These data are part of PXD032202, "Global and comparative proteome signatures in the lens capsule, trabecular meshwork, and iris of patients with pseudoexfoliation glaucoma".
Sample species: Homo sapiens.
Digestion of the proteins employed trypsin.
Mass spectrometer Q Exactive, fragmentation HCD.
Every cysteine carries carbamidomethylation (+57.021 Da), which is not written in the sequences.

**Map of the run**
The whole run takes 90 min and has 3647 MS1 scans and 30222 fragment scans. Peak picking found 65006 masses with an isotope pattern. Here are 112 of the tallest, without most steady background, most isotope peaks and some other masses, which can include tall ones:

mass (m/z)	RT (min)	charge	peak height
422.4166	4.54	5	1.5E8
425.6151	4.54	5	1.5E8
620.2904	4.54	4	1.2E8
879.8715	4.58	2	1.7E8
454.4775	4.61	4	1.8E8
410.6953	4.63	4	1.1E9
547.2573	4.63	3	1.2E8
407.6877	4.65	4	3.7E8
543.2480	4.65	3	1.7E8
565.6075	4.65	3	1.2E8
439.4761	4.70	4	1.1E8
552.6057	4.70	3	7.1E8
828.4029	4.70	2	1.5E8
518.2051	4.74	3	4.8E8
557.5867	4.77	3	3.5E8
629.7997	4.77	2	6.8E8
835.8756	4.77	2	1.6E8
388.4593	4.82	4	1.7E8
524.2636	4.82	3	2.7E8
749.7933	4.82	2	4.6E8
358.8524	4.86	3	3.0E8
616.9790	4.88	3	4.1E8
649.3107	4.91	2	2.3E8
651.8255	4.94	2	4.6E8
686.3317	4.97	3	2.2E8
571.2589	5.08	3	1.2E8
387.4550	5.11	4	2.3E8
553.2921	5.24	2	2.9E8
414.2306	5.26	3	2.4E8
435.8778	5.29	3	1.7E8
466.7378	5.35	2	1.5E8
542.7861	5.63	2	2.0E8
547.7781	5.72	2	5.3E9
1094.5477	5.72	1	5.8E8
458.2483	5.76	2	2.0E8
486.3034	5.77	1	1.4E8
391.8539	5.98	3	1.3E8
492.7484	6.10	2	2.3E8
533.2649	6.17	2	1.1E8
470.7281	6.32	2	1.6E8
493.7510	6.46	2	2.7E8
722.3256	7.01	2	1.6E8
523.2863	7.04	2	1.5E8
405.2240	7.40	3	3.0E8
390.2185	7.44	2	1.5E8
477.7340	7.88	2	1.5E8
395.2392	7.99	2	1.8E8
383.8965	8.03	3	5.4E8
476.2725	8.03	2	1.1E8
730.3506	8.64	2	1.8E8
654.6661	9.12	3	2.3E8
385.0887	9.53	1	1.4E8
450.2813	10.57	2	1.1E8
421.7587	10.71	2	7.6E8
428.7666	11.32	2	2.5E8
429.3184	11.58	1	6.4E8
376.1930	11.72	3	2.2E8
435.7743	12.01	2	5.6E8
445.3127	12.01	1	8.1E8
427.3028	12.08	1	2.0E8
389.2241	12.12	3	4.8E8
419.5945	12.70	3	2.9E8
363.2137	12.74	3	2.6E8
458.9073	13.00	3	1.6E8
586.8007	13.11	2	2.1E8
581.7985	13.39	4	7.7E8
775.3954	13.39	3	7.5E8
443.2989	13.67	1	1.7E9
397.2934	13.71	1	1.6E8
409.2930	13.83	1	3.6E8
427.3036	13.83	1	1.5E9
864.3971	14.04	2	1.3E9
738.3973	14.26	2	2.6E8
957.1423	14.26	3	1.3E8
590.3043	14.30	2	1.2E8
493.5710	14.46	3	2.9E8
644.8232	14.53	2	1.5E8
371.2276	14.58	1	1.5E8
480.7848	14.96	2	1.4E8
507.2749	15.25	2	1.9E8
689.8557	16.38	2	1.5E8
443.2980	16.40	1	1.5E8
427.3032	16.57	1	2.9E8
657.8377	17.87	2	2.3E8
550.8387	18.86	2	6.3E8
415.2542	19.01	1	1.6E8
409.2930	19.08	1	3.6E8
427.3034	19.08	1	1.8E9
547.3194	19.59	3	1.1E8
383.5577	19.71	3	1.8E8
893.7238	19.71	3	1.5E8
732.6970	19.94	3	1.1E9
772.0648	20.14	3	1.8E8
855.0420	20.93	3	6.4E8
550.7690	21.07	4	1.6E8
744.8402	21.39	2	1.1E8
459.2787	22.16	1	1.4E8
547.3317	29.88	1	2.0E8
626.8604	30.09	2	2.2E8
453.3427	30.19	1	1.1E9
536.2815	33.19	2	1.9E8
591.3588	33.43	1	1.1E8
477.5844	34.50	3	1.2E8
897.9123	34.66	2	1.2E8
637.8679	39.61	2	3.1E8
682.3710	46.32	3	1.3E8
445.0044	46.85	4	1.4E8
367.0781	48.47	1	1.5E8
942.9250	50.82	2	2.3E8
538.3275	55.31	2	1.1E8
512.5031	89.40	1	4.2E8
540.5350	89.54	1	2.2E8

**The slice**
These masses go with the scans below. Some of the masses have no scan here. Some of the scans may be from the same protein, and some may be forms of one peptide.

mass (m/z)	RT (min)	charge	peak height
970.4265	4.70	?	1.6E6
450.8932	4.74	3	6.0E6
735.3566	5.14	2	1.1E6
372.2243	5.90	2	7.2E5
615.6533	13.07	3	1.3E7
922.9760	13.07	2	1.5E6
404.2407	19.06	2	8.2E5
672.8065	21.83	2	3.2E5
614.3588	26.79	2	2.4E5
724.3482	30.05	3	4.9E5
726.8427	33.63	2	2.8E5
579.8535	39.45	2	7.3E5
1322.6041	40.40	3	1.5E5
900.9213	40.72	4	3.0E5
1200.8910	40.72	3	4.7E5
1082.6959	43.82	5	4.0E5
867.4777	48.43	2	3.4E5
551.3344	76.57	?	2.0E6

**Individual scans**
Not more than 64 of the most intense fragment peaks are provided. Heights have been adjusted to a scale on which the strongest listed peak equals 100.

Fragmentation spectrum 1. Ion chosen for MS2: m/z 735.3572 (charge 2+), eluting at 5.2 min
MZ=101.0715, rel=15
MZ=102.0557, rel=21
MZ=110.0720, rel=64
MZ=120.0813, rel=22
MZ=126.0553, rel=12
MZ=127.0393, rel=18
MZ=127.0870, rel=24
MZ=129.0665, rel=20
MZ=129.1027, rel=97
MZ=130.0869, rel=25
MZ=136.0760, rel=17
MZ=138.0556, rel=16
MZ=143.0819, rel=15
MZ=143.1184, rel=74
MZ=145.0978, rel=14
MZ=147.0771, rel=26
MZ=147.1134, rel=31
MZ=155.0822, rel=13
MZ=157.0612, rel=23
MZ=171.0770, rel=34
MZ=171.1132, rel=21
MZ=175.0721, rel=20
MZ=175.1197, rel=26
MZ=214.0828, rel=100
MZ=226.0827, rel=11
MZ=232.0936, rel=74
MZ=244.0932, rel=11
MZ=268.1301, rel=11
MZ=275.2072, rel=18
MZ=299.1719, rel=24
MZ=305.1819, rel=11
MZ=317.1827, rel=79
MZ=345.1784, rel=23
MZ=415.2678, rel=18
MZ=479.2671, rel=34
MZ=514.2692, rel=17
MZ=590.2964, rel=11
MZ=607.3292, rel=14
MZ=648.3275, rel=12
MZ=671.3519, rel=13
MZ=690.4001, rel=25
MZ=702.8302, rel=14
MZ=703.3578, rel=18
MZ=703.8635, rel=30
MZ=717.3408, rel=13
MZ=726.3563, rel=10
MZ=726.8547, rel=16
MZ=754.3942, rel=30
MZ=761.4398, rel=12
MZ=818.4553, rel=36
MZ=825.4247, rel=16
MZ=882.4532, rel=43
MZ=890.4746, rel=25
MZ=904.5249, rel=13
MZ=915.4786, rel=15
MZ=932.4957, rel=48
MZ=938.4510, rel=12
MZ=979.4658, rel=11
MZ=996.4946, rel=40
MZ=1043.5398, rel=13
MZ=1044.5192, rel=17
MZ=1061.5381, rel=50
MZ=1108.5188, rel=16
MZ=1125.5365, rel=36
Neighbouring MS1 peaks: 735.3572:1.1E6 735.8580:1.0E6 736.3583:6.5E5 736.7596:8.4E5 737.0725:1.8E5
Peak labels: [(147.1134, "y_1+ +K"), (275.2072, "y_2+ +K"), (479.2671, "y_4+ +GM(+15.99)"), (607.3292, "y_5+ +Q"), (754.3942, "y_6+ +F"), (825.4247, "y_7+ +A"), (882.4532, "y_8+ +G"), (996.4946, "y_9+ +N"), (1125.5365, "y_10+ +E"), (648.3275, "y_12++ +GI"), (175.0721, "b_2+ +SS"), (232.0936, "b_3+ +G"), (345.1784, "b_4+ +I"), (129.1027, "y_1-H2O+"), (130.0869, "y_1-NH3+"), (415.2678, "y_4-CH4SO+"), (590.2964, "y_5-NH3+"), (690.4001, "y_6-CH4SO+"), (818.4553, "y_8-CH4SO+"), (932.4957, "y_9-CH4SO+"), (979.4658, "y_9-NH3+"), (1061.5381, "y_10-CH4SO+"), (1108.5188, "y_10-NH3+"), (157.0612, "b_2-H2O+"), (214.0828, "b_3-H2O+"), (147.0771, "a_2+"), (317.1827, "a_4+"), (703.3578, "precursor-CH4SO++"), (726.3563, "precursor-H2O++"), (101.0715, "immonium Q"), (102.0557, "immonium E"), (120.0813, "immonium F"), (703.8635, "precursor-CH4SO++ isotope"), (726.8547, "precursor-H2O++ isotope")]
Putative peptide: SSGIENGAFQGM(+15.99)KK
Estimated confidence: near certain
Lower-ranked matches: none close
From: Decorin (DCN, P07585)

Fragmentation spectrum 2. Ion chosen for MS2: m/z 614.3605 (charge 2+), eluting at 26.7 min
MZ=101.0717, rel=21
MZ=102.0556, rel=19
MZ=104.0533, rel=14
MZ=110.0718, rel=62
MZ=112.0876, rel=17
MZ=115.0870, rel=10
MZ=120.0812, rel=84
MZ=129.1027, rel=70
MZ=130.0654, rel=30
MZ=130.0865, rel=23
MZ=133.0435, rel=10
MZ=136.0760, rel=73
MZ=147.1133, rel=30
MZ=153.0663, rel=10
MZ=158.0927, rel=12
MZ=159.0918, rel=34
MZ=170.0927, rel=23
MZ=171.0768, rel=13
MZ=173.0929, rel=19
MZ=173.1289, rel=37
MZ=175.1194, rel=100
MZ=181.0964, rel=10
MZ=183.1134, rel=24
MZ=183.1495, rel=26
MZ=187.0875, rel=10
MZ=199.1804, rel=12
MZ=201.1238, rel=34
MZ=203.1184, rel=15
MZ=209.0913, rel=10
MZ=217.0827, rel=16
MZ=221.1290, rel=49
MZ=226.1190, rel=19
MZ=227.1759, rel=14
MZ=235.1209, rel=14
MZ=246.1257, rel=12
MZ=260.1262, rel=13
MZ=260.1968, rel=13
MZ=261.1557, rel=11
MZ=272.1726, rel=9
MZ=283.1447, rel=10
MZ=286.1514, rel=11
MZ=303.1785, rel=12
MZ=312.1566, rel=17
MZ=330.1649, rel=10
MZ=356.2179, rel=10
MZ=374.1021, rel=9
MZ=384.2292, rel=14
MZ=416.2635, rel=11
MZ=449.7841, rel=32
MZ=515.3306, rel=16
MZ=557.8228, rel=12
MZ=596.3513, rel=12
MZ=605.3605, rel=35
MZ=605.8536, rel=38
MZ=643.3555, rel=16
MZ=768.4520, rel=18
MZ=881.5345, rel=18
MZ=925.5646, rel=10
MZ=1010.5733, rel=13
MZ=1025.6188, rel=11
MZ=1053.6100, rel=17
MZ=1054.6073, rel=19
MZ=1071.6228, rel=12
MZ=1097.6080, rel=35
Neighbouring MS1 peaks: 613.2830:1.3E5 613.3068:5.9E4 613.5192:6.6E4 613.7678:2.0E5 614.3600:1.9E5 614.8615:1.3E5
Peak labels: [(175.1194, "y_1+ +R"), (303.1785, "y_2+ +Q"), (416.2635, "y_3+ +I"), (515.3306, "y_4+ +V"), (449.7841, "y_7++ +LNR"), (557.8228, "y_9++ +SE"), (201.1238, "b_2+ +IS"), (330.1649, "b_3+ +E"), (1053.6100, "b_9+"), (158.0927, "y_1-NH3+"), (286.1514, "y_2-NH3+"), (768.4520, "y_6-NH3+"), (881.5345, "y_7-NH3+"), (1010.5733, "y_8-NH3+"), (1097.6080, "y_9-NH3+"), (183.1134, "b_2-H2O+"), (312.1566, "b_3-H2O+"), (173.1289, "a_2+"), (1025.6188, "a_9+"), (605.3605, "precursor-H2O++"), (605.8536, "precursor-NH3++"), (101.0717, "immonium Q"), (102.0556, "immonium E"), (112.0876, "immonium R-NH3"), (1054.6073, "b_9+ isotope")]
Putative peptide: ISELNRVIQR
Estimated confidence: near certain
Lower-ranked matches: none close
From: Keratin, type II cytoskeletal 1 (KRT1, P04264) (or a close relative), a common contaminant

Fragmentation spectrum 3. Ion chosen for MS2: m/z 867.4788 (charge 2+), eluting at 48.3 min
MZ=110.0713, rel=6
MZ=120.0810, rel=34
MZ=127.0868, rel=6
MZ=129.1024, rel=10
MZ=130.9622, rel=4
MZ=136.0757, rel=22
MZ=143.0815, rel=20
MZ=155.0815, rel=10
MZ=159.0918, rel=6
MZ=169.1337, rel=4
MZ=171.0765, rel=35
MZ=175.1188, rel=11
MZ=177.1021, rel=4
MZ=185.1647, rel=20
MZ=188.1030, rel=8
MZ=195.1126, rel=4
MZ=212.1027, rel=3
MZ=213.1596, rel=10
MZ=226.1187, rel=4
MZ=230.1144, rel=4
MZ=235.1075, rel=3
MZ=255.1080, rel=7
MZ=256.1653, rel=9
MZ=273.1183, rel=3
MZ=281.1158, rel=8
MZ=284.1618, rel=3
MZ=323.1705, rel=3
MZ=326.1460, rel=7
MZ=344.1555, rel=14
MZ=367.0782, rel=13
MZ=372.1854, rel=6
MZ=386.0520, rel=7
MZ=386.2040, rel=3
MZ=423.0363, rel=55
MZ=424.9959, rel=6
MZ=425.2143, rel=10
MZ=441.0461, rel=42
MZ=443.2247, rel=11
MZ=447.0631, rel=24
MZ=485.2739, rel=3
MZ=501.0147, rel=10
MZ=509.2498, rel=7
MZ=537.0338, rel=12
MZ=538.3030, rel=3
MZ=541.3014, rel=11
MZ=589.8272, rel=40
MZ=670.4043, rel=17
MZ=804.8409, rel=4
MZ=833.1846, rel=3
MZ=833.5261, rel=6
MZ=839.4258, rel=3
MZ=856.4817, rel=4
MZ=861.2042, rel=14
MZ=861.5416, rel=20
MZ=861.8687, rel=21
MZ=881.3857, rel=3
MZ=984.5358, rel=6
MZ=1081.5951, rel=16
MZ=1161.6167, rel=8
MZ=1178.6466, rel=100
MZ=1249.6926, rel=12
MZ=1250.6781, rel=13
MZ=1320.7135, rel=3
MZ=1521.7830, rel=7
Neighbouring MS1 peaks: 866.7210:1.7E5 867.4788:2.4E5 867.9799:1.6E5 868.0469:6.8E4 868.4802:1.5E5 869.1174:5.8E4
Peak labels: [(175.1188, "y_1+ +R"), (670.4043, "y_5+"), (856.4817, "y_6+ +W"), (984.5358, "y_8+ +GA"), (1081.5951, "y_9+ +P"), (541.3014, "y_9++"), (1178.6466, "y_10+ +P"), (589.8272, "y_10++"), (1249.6926, "y_11+ +A"), (1320.7135, "y_12+ +A"), (1521.7830, "y_15+ +GGS"), (213.1596, "b_2+ +IV"), (485.2739, "b_6+"), (538.3030, "b_7-H2O+"), (185.1647, "a_2+"), (212.1027, "int SAA-H2O"), (226.1187, "int PGA"), (230.1144, "int SAA"), (273.1183, "int GGSA"), (323.1705, "int APPG"), (509.2498, "int PPGAW"), (159.0918, "immonium W")]
Putative peptide: IVGGSAAPPGAWPWLVR
Estimated confidence: near certain
Lower-ranked matches: none close
From: Serine protease 56 (PRSS56, P0CW18)

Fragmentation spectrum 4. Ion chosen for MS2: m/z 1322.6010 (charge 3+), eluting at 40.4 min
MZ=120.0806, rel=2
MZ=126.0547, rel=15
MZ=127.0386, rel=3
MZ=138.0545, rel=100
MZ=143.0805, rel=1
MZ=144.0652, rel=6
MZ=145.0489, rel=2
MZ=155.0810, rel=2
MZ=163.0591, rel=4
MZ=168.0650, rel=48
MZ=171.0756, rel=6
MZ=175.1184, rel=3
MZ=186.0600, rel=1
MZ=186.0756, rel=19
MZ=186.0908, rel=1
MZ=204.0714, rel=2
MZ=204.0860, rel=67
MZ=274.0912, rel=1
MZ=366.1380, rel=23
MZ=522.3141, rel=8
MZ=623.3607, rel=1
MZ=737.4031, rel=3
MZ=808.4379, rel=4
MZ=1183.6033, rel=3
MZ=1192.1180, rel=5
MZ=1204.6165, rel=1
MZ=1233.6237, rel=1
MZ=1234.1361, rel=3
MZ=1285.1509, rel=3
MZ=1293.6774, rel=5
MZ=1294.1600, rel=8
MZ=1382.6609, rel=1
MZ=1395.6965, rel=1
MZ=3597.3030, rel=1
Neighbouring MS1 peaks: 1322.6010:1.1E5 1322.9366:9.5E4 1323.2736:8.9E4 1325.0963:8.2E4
Peak labels: nothing assigned
Putative peptide: no reliable match

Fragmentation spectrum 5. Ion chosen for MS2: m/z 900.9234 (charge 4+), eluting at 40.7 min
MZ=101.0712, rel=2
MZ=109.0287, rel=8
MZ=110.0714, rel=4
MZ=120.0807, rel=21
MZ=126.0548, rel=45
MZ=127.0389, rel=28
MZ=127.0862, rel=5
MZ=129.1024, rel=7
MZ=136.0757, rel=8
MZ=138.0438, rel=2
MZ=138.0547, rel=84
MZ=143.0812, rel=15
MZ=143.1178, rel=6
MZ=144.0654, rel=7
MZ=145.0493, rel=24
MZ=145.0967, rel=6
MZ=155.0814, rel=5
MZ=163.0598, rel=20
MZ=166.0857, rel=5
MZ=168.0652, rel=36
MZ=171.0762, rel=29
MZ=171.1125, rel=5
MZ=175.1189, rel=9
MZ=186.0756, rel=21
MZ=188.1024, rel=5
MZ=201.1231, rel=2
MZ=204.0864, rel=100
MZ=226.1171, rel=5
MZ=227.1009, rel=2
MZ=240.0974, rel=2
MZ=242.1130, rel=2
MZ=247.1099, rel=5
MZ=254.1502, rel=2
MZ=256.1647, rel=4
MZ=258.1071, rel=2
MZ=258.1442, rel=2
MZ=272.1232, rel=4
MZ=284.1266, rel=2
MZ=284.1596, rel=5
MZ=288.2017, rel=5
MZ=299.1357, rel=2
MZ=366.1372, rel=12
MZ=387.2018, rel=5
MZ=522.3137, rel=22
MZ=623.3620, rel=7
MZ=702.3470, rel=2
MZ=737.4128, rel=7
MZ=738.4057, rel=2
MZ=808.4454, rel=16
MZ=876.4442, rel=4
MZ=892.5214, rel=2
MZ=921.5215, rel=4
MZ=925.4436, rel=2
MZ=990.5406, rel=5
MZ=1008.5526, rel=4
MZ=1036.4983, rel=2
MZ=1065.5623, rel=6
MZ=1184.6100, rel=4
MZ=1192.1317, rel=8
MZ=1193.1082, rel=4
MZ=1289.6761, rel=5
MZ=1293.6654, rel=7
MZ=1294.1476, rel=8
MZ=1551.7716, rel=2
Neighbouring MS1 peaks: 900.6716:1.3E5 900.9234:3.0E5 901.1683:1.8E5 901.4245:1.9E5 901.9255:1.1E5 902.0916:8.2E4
Peak labels: [(175.1189, "y_1+ +R"), (288.2017, "y_2+ +L"), (522.3137, "y_4+ +PH"), (623.3620, "y_5+ +T"), (737.4128, "y_6+ +N"), (808.4454, "y_7+ +A"), (921.5215, "y_8+ +L"), (1008.5526, "y_9+ +S"), (1065.5623, "y_10+ +G"), (1551.7716, "y_15+"), (876.4442, "y_17++ +SI"), (171.1125, "b_2+ +LG"), (990.5406, "b_10+"), (702.3470, "b_7-NH3+"), (143.1178, "a_2+"), (138.0547, "oxonium HexNAc fragment"), (144.0654, "oxonium HexNAc fragment"), (168.0652, "oxonium HexNAc-2H2O"), (186.0756, "oxonium HexNAc-H2O"), (204.0864, "oxonium HexNAc"), (366.1372, "oxonium HexHexNAc"), (1192.1317, "Y0++"), (1293.6654, "Y1++"), (201.1231, "int LS"), (258.1442, "int GLS"), (110.0714, "immonium H"), (120.0807, "immonium F")]
Putative peptide: LGLSFNSISAVDN(+1216.42)GSLANTPHLR isolated at M+1
Estimated confidence: very likely
Lower-ranked matches: none close
From: Decorin (DCN, P07585)

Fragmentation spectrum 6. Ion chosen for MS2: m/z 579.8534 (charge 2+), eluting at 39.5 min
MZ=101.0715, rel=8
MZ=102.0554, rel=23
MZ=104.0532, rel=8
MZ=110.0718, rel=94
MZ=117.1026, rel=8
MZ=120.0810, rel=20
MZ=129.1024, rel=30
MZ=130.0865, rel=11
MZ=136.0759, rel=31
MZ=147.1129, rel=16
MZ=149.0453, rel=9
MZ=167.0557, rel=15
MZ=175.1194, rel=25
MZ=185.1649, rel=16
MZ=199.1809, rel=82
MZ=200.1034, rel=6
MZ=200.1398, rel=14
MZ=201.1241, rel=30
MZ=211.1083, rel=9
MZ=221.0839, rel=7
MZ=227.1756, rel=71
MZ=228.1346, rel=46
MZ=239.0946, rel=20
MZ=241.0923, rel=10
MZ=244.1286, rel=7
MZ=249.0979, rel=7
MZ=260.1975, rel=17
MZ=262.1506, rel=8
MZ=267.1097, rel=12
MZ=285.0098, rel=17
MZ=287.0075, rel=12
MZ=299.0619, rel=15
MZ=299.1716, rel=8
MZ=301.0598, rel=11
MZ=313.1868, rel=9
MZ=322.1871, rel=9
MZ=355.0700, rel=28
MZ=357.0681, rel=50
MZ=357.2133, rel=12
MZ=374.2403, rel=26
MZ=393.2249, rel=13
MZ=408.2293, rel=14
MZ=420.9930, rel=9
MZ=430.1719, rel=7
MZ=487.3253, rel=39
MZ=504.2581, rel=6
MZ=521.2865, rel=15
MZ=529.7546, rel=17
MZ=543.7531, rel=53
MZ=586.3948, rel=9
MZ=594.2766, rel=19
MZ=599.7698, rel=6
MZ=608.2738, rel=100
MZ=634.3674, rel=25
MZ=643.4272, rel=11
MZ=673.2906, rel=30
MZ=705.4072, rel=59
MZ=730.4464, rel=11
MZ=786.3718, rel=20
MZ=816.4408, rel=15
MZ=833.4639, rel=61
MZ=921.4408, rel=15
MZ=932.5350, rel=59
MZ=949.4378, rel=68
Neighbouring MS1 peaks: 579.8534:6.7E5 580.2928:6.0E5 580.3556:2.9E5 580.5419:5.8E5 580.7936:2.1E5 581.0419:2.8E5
Peak labels: [(175.1194, "y_1+ +R"), (322.1871, "y_2+ +F"), (393.2249, "y_3+ +A"), (521.2865, "y_4+ +Q"), (634.3674, "y_5+ +L"), (705.4072, "y_6+ +A"), (833.4639, "y_7+ +Q"), (932.5350, "y_8+ +V"), (227.1756, "b_2+ +LL"), (504.2581, "y_4-NH3+"), (816.4408, "y_7-NH3+"), (199.1809, "a_2+"), (299.1716, "int VQA"), (313.1868, "int QAL"), (101.0715, "immonium Q"), (120.0810, "immonium F")]
Putative peptide: LLVQALQAFR
Estimated confidence: near certain
Lower-ranked matches: none close
From: Serine protease 56 (PRSS56, P0CW18)
Probable second peptide in the scan: TREGNDLYHEMIESGVINLK/4 at m/z 580.29, with y_1+ 147.1129, y_2+ 260.1975, y_3+ 374.2403, y_4+ 487.3253, y_5+ 586.3948, b_6+ 673.2906, y_7+ 730.4464, b_7+ 786.3718, b_8+ 949.4378

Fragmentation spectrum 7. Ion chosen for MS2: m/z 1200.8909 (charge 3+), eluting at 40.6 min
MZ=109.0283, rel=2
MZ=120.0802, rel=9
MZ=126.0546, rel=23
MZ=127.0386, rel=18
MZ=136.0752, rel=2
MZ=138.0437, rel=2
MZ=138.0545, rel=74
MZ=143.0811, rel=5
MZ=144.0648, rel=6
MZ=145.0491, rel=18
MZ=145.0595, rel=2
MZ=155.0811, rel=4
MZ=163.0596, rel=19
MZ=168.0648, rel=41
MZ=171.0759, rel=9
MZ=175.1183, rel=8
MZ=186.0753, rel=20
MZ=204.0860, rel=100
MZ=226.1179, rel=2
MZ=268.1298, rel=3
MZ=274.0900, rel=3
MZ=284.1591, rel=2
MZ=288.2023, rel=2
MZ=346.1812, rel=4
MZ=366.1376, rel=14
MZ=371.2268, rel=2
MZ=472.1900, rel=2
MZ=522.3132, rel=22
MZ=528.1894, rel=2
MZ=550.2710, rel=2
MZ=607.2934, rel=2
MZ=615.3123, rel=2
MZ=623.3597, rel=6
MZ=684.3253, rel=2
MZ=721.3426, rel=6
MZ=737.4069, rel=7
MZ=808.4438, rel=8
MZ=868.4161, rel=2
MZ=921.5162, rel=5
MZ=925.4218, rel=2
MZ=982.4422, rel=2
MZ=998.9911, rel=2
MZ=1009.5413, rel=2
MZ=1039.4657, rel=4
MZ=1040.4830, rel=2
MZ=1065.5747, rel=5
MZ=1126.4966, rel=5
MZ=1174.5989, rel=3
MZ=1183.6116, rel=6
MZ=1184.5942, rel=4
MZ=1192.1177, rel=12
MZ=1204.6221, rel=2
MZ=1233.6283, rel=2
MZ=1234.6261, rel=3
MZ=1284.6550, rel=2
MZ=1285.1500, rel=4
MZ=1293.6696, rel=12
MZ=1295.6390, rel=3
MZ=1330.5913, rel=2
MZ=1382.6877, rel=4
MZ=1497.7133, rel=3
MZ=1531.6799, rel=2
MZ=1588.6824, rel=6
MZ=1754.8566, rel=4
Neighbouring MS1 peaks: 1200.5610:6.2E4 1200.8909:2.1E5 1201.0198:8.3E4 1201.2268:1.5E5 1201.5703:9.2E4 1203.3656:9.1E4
Peak labels: [(175.1183, "y_1+ +R"), (288.2023, "y_2+ +L"), (522.3132, "y_4+ +PH"), (623.3597, "y_5+ +T"), (737.4069, "y_6+ +N"), (808.4438, "y_7+ +A"), (921.5162, "y_8+ +L"), (1065.5747, "y_10+ +GS"), (371.2268, "b_4+"), (1204.6221, "b_12+"), (615.3123, "b_6-NH3+"), (138.0545, "oxonium HexNAc fragment"), (144.0648, "oxonium HexNAc fragment"), (168.0648, "oxonium HexNAc-2H2O"), (186.0753, "oxonium HexNAc-H2O"), (204.0860, "oxonium HexNAc"), (366.1376, "oxonium HexHexNAc"), (528.1894, "oxonium Hex2HexNAc"), (1192.1177, "Y0++"), (1293.6696, "Y1++"), (145.0595, "int GS"), (120.0802, "immonium F")]
Putative peptide: LGLSFNSISAVDN(+1216.42)GSLANTPHLR isolated at M+1
Estimated confidence: very likely
Lower-ranked matches: none close
From: Decorin (DCN, P07585)

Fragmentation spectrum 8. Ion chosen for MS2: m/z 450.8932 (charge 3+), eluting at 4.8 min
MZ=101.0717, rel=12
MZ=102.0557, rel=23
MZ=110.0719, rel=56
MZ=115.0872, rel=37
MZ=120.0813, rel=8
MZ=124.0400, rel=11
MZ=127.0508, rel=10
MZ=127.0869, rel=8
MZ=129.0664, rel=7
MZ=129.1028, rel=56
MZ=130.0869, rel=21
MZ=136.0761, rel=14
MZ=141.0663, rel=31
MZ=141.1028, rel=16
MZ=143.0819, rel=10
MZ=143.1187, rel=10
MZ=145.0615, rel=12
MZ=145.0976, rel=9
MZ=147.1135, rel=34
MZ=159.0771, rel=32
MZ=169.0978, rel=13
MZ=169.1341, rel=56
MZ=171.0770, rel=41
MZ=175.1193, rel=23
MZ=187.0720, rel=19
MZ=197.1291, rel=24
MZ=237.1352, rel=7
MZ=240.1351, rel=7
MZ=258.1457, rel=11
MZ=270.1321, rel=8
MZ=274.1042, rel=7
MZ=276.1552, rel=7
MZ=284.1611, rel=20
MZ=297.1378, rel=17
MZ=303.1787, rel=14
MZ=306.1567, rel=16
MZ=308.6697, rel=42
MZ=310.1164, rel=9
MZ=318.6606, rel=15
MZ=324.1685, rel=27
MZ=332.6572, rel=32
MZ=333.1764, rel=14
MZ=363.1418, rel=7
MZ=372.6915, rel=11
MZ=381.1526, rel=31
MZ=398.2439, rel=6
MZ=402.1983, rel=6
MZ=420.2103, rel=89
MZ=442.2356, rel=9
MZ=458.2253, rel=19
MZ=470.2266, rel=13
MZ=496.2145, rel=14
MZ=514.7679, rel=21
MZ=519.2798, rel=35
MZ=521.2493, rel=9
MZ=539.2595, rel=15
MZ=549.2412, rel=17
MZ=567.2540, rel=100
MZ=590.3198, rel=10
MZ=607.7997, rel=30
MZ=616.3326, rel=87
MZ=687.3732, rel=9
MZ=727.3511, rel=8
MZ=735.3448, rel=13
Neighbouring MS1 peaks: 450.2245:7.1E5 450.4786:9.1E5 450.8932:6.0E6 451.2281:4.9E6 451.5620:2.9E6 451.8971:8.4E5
Peak labels: [(175.1193, "y_1+ +R"), (735.3448, "y_6+"), (402.1983, "b_4+"), (258.1457, "b_5++ +L"), (616.3326, "b_6+ +T"), (308.6697, "b_6++"), (101.0717, "immonium Q"), (102.0557, "immonium E")]
Putative peptide: KSEGLTQSMVDR
Estimated confidence: very likely
Lower-ranked matches: none close
From: KAT8 regulatory NSL complex subunit 3 (KANSL3, Q9P2N6)

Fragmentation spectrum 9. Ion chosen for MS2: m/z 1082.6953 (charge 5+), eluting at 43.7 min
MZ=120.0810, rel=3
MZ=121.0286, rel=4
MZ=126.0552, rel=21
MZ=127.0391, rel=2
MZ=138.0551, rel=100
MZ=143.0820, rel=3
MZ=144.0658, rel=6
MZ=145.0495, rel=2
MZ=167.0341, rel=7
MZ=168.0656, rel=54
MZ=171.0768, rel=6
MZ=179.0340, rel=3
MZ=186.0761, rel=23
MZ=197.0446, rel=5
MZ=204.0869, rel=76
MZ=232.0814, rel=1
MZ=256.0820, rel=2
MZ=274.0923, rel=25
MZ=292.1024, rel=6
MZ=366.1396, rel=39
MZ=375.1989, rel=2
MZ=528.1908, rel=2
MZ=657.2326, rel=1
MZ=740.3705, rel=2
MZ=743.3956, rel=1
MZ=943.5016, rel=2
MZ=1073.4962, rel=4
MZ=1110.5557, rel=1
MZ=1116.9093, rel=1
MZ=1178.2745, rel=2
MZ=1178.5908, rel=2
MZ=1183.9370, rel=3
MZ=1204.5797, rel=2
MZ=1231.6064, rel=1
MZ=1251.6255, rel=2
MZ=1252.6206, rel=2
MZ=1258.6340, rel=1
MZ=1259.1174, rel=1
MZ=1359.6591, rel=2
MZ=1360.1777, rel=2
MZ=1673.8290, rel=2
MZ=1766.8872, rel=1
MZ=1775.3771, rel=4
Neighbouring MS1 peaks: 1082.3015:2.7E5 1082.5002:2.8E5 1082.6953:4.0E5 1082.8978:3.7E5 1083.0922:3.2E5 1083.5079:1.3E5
Peak labels: nothing assigned
Putative peptide: unidentified

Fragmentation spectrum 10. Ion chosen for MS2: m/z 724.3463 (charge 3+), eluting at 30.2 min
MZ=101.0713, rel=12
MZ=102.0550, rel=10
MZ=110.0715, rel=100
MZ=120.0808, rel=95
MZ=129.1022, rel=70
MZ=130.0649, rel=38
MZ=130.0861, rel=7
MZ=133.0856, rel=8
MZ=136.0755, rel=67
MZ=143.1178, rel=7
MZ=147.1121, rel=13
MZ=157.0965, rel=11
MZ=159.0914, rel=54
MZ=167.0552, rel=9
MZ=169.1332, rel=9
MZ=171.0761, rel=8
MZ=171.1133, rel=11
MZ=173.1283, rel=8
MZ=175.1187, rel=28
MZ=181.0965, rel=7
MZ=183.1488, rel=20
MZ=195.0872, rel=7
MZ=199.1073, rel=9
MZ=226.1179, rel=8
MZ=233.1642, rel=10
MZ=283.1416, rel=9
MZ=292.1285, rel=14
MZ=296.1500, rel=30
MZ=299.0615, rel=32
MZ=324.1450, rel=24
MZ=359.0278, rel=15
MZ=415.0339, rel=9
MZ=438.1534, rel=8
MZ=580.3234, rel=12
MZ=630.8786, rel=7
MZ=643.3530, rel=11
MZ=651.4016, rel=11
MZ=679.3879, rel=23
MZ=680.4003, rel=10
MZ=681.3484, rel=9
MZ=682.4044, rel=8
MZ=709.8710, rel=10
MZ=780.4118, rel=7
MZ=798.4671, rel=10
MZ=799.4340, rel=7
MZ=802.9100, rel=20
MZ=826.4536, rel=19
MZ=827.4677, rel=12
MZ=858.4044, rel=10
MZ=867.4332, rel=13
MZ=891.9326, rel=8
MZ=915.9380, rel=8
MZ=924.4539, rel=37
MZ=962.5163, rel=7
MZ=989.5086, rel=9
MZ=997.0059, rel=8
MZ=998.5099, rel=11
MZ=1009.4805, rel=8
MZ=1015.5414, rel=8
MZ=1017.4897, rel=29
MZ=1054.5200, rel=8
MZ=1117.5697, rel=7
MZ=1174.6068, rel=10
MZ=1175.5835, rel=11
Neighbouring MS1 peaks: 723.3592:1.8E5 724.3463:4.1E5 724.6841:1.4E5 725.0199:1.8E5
Peak labels: [(175.1187, "y_1+ +R"), (1015.5414, "y_8+"), (681.3484, "y_11++ +AFQ"), (709.8710, "y_12++ +G"), (802.9100, "y_13++ +W"), (867.4332, "y_14++ +E"), (924.4539, "y_15++ +N"), (1017.4897, "y_16++ +W"), (324.1450, "b_2+ +HW"), (998.5099, "y_8-NH3+"), (915.9380, "y_15-NH3++"), (296.1500, "a_2+"), (226.1179, "int QP"), (101.0713, "immonium Q"), (102.0550, "immonium E"), (110.0715, "immonium H"), (120.0808, "immonium F"), (159.0914, "immonium W")]
Putative peptide: HWNEWGAFQPQMQSLRR
Estimated confidence: very likely
Lower-ranked matches: none close
From: Beta-crystallin B1 (CRYBB1, P53674)

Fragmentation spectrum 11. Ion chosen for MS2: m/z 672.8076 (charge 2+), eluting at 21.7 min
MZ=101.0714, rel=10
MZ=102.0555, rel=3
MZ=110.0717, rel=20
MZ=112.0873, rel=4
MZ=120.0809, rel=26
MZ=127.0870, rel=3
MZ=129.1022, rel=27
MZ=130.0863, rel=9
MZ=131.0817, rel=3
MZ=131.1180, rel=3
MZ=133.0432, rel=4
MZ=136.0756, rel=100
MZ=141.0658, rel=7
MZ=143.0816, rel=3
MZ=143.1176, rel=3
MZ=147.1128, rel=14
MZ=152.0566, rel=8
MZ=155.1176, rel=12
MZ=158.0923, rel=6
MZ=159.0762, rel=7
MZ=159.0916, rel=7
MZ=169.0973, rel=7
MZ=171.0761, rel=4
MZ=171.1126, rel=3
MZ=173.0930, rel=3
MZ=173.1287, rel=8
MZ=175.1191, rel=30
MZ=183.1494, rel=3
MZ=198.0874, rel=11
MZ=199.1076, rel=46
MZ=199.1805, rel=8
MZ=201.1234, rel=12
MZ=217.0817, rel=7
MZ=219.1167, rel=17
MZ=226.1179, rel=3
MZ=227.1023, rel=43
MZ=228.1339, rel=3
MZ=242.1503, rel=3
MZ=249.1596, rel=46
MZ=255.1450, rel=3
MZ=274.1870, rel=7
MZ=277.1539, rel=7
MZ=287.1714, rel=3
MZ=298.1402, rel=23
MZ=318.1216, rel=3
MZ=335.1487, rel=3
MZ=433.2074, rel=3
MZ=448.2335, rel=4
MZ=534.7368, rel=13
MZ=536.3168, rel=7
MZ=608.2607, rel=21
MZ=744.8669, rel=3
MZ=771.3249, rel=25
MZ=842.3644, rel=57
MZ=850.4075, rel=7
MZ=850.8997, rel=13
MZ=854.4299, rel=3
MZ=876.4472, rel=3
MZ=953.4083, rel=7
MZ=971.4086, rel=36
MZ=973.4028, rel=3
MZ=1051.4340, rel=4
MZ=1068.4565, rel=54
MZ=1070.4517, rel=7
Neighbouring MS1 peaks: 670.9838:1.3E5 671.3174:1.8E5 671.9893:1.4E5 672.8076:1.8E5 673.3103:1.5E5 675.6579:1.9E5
Peak labels: [(175.1191, "y_1+ +R"), (335.1487, "y_2+ +C"), (448.2335, "y_3+ +L"), (608.2607, "y_4+ +C"), (771.3249, "y_5+ +Y"), (842.3644, "y_6+ +A"), (971.4086, "y_7+ +E"), (1068.4565, "y_8+ +P"), (534.7368, "y_8++"), (277.1539, "b_2+ +YL"), (158.0923, "y_1-NH3+"), (318.1216, "y_2-NH3+"), (1051.4340, "y_8-NH3+"), (249.1596, "a_2+"), (199.1076, "int PE-CO"), (227.1023, "int PE"), (298.1402, "int PEA"), (102.0555, "immonium E"), (112.0873, "immonium R-NH3"), (133.0432, "immonium C(cam)"), (136.0756, "immonium Y")]
Putative peptide: YLPEAYCLCR
Estimated confidence: near certain
Lower-ranked matches: none close
From: Interleukin-17D (IL17D, Q8TAD2)

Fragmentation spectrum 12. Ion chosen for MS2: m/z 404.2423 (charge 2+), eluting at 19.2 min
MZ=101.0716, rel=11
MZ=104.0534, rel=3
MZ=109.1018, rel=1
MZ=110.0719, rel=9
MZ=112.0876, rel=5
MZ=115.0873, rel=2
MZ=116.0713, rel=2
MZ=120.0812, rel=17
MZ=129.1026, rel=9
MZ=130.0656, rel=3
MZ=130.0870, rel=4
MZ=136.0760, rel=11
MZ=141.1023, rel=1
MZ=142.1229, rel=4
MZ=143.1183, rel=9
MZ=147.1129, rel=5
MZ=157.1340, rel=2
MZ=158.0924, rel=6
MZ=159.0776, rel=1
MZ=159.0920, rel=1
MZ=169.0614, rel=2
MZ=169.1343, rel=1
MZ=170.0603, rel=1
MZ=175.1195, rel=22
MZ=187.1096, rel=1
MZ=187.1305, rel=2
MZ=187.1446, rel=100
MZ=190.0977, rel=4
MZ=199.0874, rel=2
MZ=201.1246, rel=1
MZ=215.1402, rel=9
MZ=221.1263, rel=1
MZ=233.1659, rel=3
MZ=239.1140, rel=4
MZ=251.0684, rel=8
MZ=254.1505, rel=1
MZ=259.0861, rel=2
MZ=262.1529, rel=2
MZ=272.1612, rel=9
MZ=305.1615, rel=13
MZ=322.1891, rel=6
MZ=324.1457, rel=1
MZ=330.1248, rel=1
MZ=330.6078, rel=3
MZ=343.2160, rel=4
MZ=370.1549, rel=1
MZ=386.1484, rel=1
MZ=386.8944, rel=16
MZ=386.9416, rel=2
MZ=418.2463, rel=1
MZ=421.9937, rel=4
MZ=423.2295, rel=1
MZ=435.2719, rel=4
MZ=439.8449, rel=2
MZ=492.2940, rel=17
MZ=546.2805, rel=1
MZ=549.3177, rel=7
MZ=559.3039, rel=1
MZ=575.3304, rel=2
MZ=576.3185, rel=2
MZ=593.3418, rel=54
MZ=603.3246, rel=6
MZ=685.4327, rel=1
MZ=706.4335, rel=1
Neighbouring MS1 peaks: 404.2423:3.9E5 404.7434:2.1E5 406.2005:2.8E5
Peak labels: [(175.1195, "y_1+ +R"), (322.1891, "y_2+ +F"), (435.2719, "y_3+ +L"), (492.2940, "y_4+ +G"), (593.3418, "y_5+ +T"), (706.4335, "y_6+ +L"), (215.1402, "b_2+ +TL"), (158.0924, "y_1-NH3+"), (305.1615, "y_2-NH3+"), (418.2463, "y_3-NH3+"), (575.3304, "y_5-H2O+"), (576.3185, "y_5-NH3+"), (187.1446, "a_2+"), (159.0776, "int TG"), (254.1505, "int LTG-H2O"), (272.1612, "int LTG"), (112.0876, "immonium R-NH3"), (120.0812, "immonium F")]
Putative peptide: TLTGLFR
Estimated confidence: very likely
Lower-ranked matches: none close
From: Serine protease 56 (PRSS56, P0CW18)

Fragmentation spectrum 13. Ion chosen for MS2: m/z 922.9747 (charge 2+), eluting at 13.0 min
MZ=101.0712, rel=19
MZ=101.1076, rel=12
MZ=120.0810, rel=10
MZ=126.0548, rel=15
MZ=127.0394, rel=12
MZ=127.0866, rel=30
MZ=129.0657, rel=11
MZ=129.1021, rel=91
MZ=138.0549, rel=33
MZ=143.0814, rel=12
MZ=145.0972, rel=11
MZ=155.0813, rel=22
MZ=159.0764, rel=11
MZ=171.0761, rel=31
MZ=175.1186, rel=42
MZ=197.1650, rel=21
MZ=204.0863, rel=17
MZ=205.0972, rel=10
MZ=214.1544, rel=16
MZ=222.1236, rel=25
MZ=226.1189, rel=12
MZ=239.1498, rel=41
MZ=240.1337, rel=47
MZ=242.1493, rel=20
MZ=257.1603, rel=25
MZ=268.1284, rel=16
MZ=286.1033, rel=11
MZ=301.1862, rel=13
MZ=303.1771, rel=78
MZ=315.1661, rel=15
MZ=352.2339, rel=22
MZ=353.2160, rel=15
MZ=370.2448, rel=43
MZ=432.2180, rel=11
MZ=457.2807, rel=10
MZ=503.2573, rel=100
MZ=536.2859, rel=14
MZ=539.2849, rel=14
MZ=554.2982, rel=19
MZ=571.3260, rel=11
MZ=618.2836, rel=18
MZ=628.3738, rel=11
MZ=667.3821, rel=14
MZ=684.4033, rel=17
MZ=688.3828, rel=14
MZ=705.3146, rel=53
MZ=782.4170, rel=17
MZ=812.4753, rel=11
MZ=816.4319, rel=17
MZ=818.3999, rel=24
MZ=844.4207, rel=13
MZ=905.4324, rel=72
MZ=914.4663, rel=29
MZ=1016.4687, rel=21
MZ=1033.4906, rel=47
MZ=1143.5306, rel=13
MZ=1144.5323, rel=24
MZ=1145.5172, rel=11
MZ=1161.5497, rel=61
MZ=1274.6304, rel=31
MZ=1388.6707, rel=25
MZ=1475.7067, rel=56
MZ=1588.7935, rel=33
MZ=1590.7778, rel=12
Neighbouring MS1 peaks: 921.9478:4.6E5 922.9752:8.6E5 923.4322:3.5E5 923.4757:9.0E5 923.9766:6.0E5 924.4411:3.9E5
Peak labels: [(175.1186, "y_1+ +R"), (303.1771, "y_2+ +Q"), (432.2180, "y_3+ +E"), (503.2573, "y_4+ +A"), (618.2836, "y_5+ +D"), (705.3146, "y_6+ +S"), (818.3999, "y_7+ +I"), (905.4324, "y_8+ +S"), (1033.4906, "y_9+ +Q"), (1161.5497, "y_10+ +Q"), (1274.6304, "y_11+ +L"), (1388.6707, "y_12+ +N"), (1475.7067, "y_13+ +S"), (1588.7935, "y_14+ +I"), (257.1603, "b_2+ +KQ"), (370.2448, "b_3+ +I"), (457.2807, "b_4+ +S"), (684.4033, "b_6+ +NL"), (1016.4687, "y_9-NH3+"), (1143.5306, "y_10-H2O+"), (1144.5323, "y_10-NH3+"), (239.1498, "b_2-H2O+"), (240.1337, "b_2-NH3+"), (352.2339, "b_3-H2O+"), (353.2160, "b_3-NH3+"), (554.2982, "b_5-NH3+"), (667.3821, "b_6-NH3+"), (101.1076, "a_1+"), (914.4663, "precursor-NH3++"), (214.1544, "int QI-CO"), (242.1493, "int QI"), (315.1661, "int ISN"), (101.0712, "immonium Q")]
Putative peptide: KQISNLQQSISDAEQR
Estimated confidence: near certain
Lower-ranked matches: none close
From: Keratin, type II cytoskeletal 1 (KRT1, P04264) (or a close relative), a common contaminant

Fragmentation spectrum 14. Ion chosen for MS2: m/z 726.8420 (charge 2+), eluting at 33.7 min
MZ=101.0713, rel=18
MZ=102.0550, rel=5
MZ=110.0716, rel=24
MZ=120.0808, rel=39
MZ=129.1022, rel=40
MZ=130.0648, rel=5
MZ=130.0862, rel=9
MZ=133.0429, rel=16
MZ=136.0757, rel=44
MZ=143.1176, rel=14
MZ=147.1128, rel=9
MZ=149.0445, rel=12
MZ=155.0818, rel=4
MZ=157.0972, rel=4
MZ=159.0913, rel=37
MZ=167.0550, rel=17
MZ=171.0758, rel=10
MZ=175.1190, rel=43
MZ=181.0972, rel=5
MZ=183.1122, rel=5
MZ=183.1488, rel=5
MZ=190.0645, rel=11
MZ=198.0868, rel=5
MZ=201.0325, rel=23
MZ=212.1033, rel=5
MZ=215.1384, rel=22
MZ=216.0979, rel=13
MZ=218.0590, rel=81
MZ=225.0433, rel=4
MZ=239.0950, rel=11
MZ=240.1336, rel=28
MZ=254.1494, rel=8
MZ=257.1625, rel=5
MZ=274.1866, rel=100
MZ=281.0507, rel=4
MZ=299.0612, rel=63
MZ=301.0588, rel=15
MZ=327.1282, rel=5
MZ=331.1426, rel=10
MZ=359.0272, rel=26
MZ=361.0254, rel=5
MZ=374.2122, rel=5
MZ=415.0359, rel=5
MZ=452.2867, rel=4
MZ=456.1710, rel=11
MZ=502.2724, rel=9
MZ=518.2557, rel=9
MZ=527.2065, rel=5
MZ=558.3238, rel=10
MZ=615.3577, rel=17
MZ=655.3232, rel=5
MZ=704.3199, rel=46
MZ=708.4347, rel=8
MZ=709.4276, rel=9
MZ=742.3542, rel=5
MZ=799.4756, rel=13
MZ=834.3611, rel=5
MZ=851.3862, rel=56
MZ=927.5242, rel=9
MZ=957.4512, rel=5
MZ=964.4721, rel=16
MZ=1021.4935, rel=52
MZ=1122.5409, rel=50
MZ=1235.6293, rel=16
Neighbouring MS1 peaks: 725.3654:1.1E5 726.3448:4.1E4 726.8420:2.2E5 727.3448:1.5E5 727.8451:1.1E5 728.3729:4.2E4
Peak labels: [(175.1190, "y_1+ +R"), (274.1866, "y_2+ +V"), (518.2557, "y_4+ +ED"), (704.3199, "y_6+ +GE"), (851.3862, "y_7+ +F"), (964.4721, "y_8+ +L"), (1021.4935, "y_9+ +G"), (1122.5409, "y_10+ +T"), (1235.6293, "y_11+ +L"), (218.0590, "b_2+ +GC"), (331.1426, "b_3+ +L"), (257.1625, "y_2-NH3+"), (834.3611, "y_7-NH3+"), (190.0645, "a_2+"), (215.1384, "int LT"), (102.0550, "immonium E"), (120.0808, "immonium F"), (133.0429, "immonium C(cam)")]
Putative peptide: GCLTGLFGEEDVR
Estimated confidence: near certain
Lower-ranked matches: none close
From: Interleukin-17D (IL17D, Q8TAD2)

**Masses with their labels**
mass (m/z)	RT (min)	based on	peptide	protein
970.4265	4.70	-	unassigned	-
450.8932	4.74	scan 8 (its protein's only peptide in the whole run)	KSEGLTQSMVDR	KANSL3 (rests on one peptide)
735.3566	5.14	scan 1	SSGIENGAFQGM(+15.99)KK	DCN
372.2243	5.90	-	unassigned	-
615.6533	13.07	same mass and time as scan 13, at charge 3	KQISNLQQSISDAEQR	KRT1 (or a close relative), a contaminant
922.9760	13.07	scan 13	KQISNLQQSISDAEQR	KRT1 (or a close relative), a contaminant
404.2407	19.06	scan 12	TLTGLFR	PRSS56
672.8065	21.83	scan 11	YLPEAYCLCR	IL17D
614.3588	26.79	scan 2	ISELNRVIQR	KRT1 (or a close relative), a contaminant
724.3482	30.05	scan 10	HWNEWGAFQPQMQSLRR	CRYBB1
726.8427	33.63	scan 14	GCLTGLFGEEDVR	IL17D
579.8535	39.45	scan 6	LLVQALQAFR	PRSS56
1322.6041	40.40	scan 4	unassigned	-
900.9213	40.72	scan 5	LGLSFNSISAVDN(+1216.42)GSLANTPHLR isolated at M+1	DCN
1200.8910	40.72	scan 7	LGLSFNSISAVDN(+1216.42)GSLANTPHLR isolated at M+1	DCN
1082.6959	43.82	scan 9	unassigned	-
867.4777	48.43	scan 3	IVGGSAAPPGAWPWLVR	PRSS56
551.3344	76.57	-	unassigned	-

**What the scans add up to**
- Scans 1, 5 and 7: 2 peptides of Decorin (DCN, P07585). These scans cover residues 188-201 and 250-272 of its 359 residues.
- Scans 2 and 13: 2 peptides of Keratin, type II cytoskeletal 1 (KRT1, P04264), a common contaminant. These scans cover residues 398-407 and 417-432 of its 644 residues. 1 of the peptides could also come from a close relative.
- Scans 3, 6 and 12: 3 peptides of Serine protease 56 (PRSS56, P0CW18). These scans cover residues 105-121, 516-522 and 554-563 of its 603 residues.
- Scans 11 and 14: 2 peptides of Interleukin-17D (IL17D, Q8TAD2). These scans cover residues 108-130 of its 202 residues.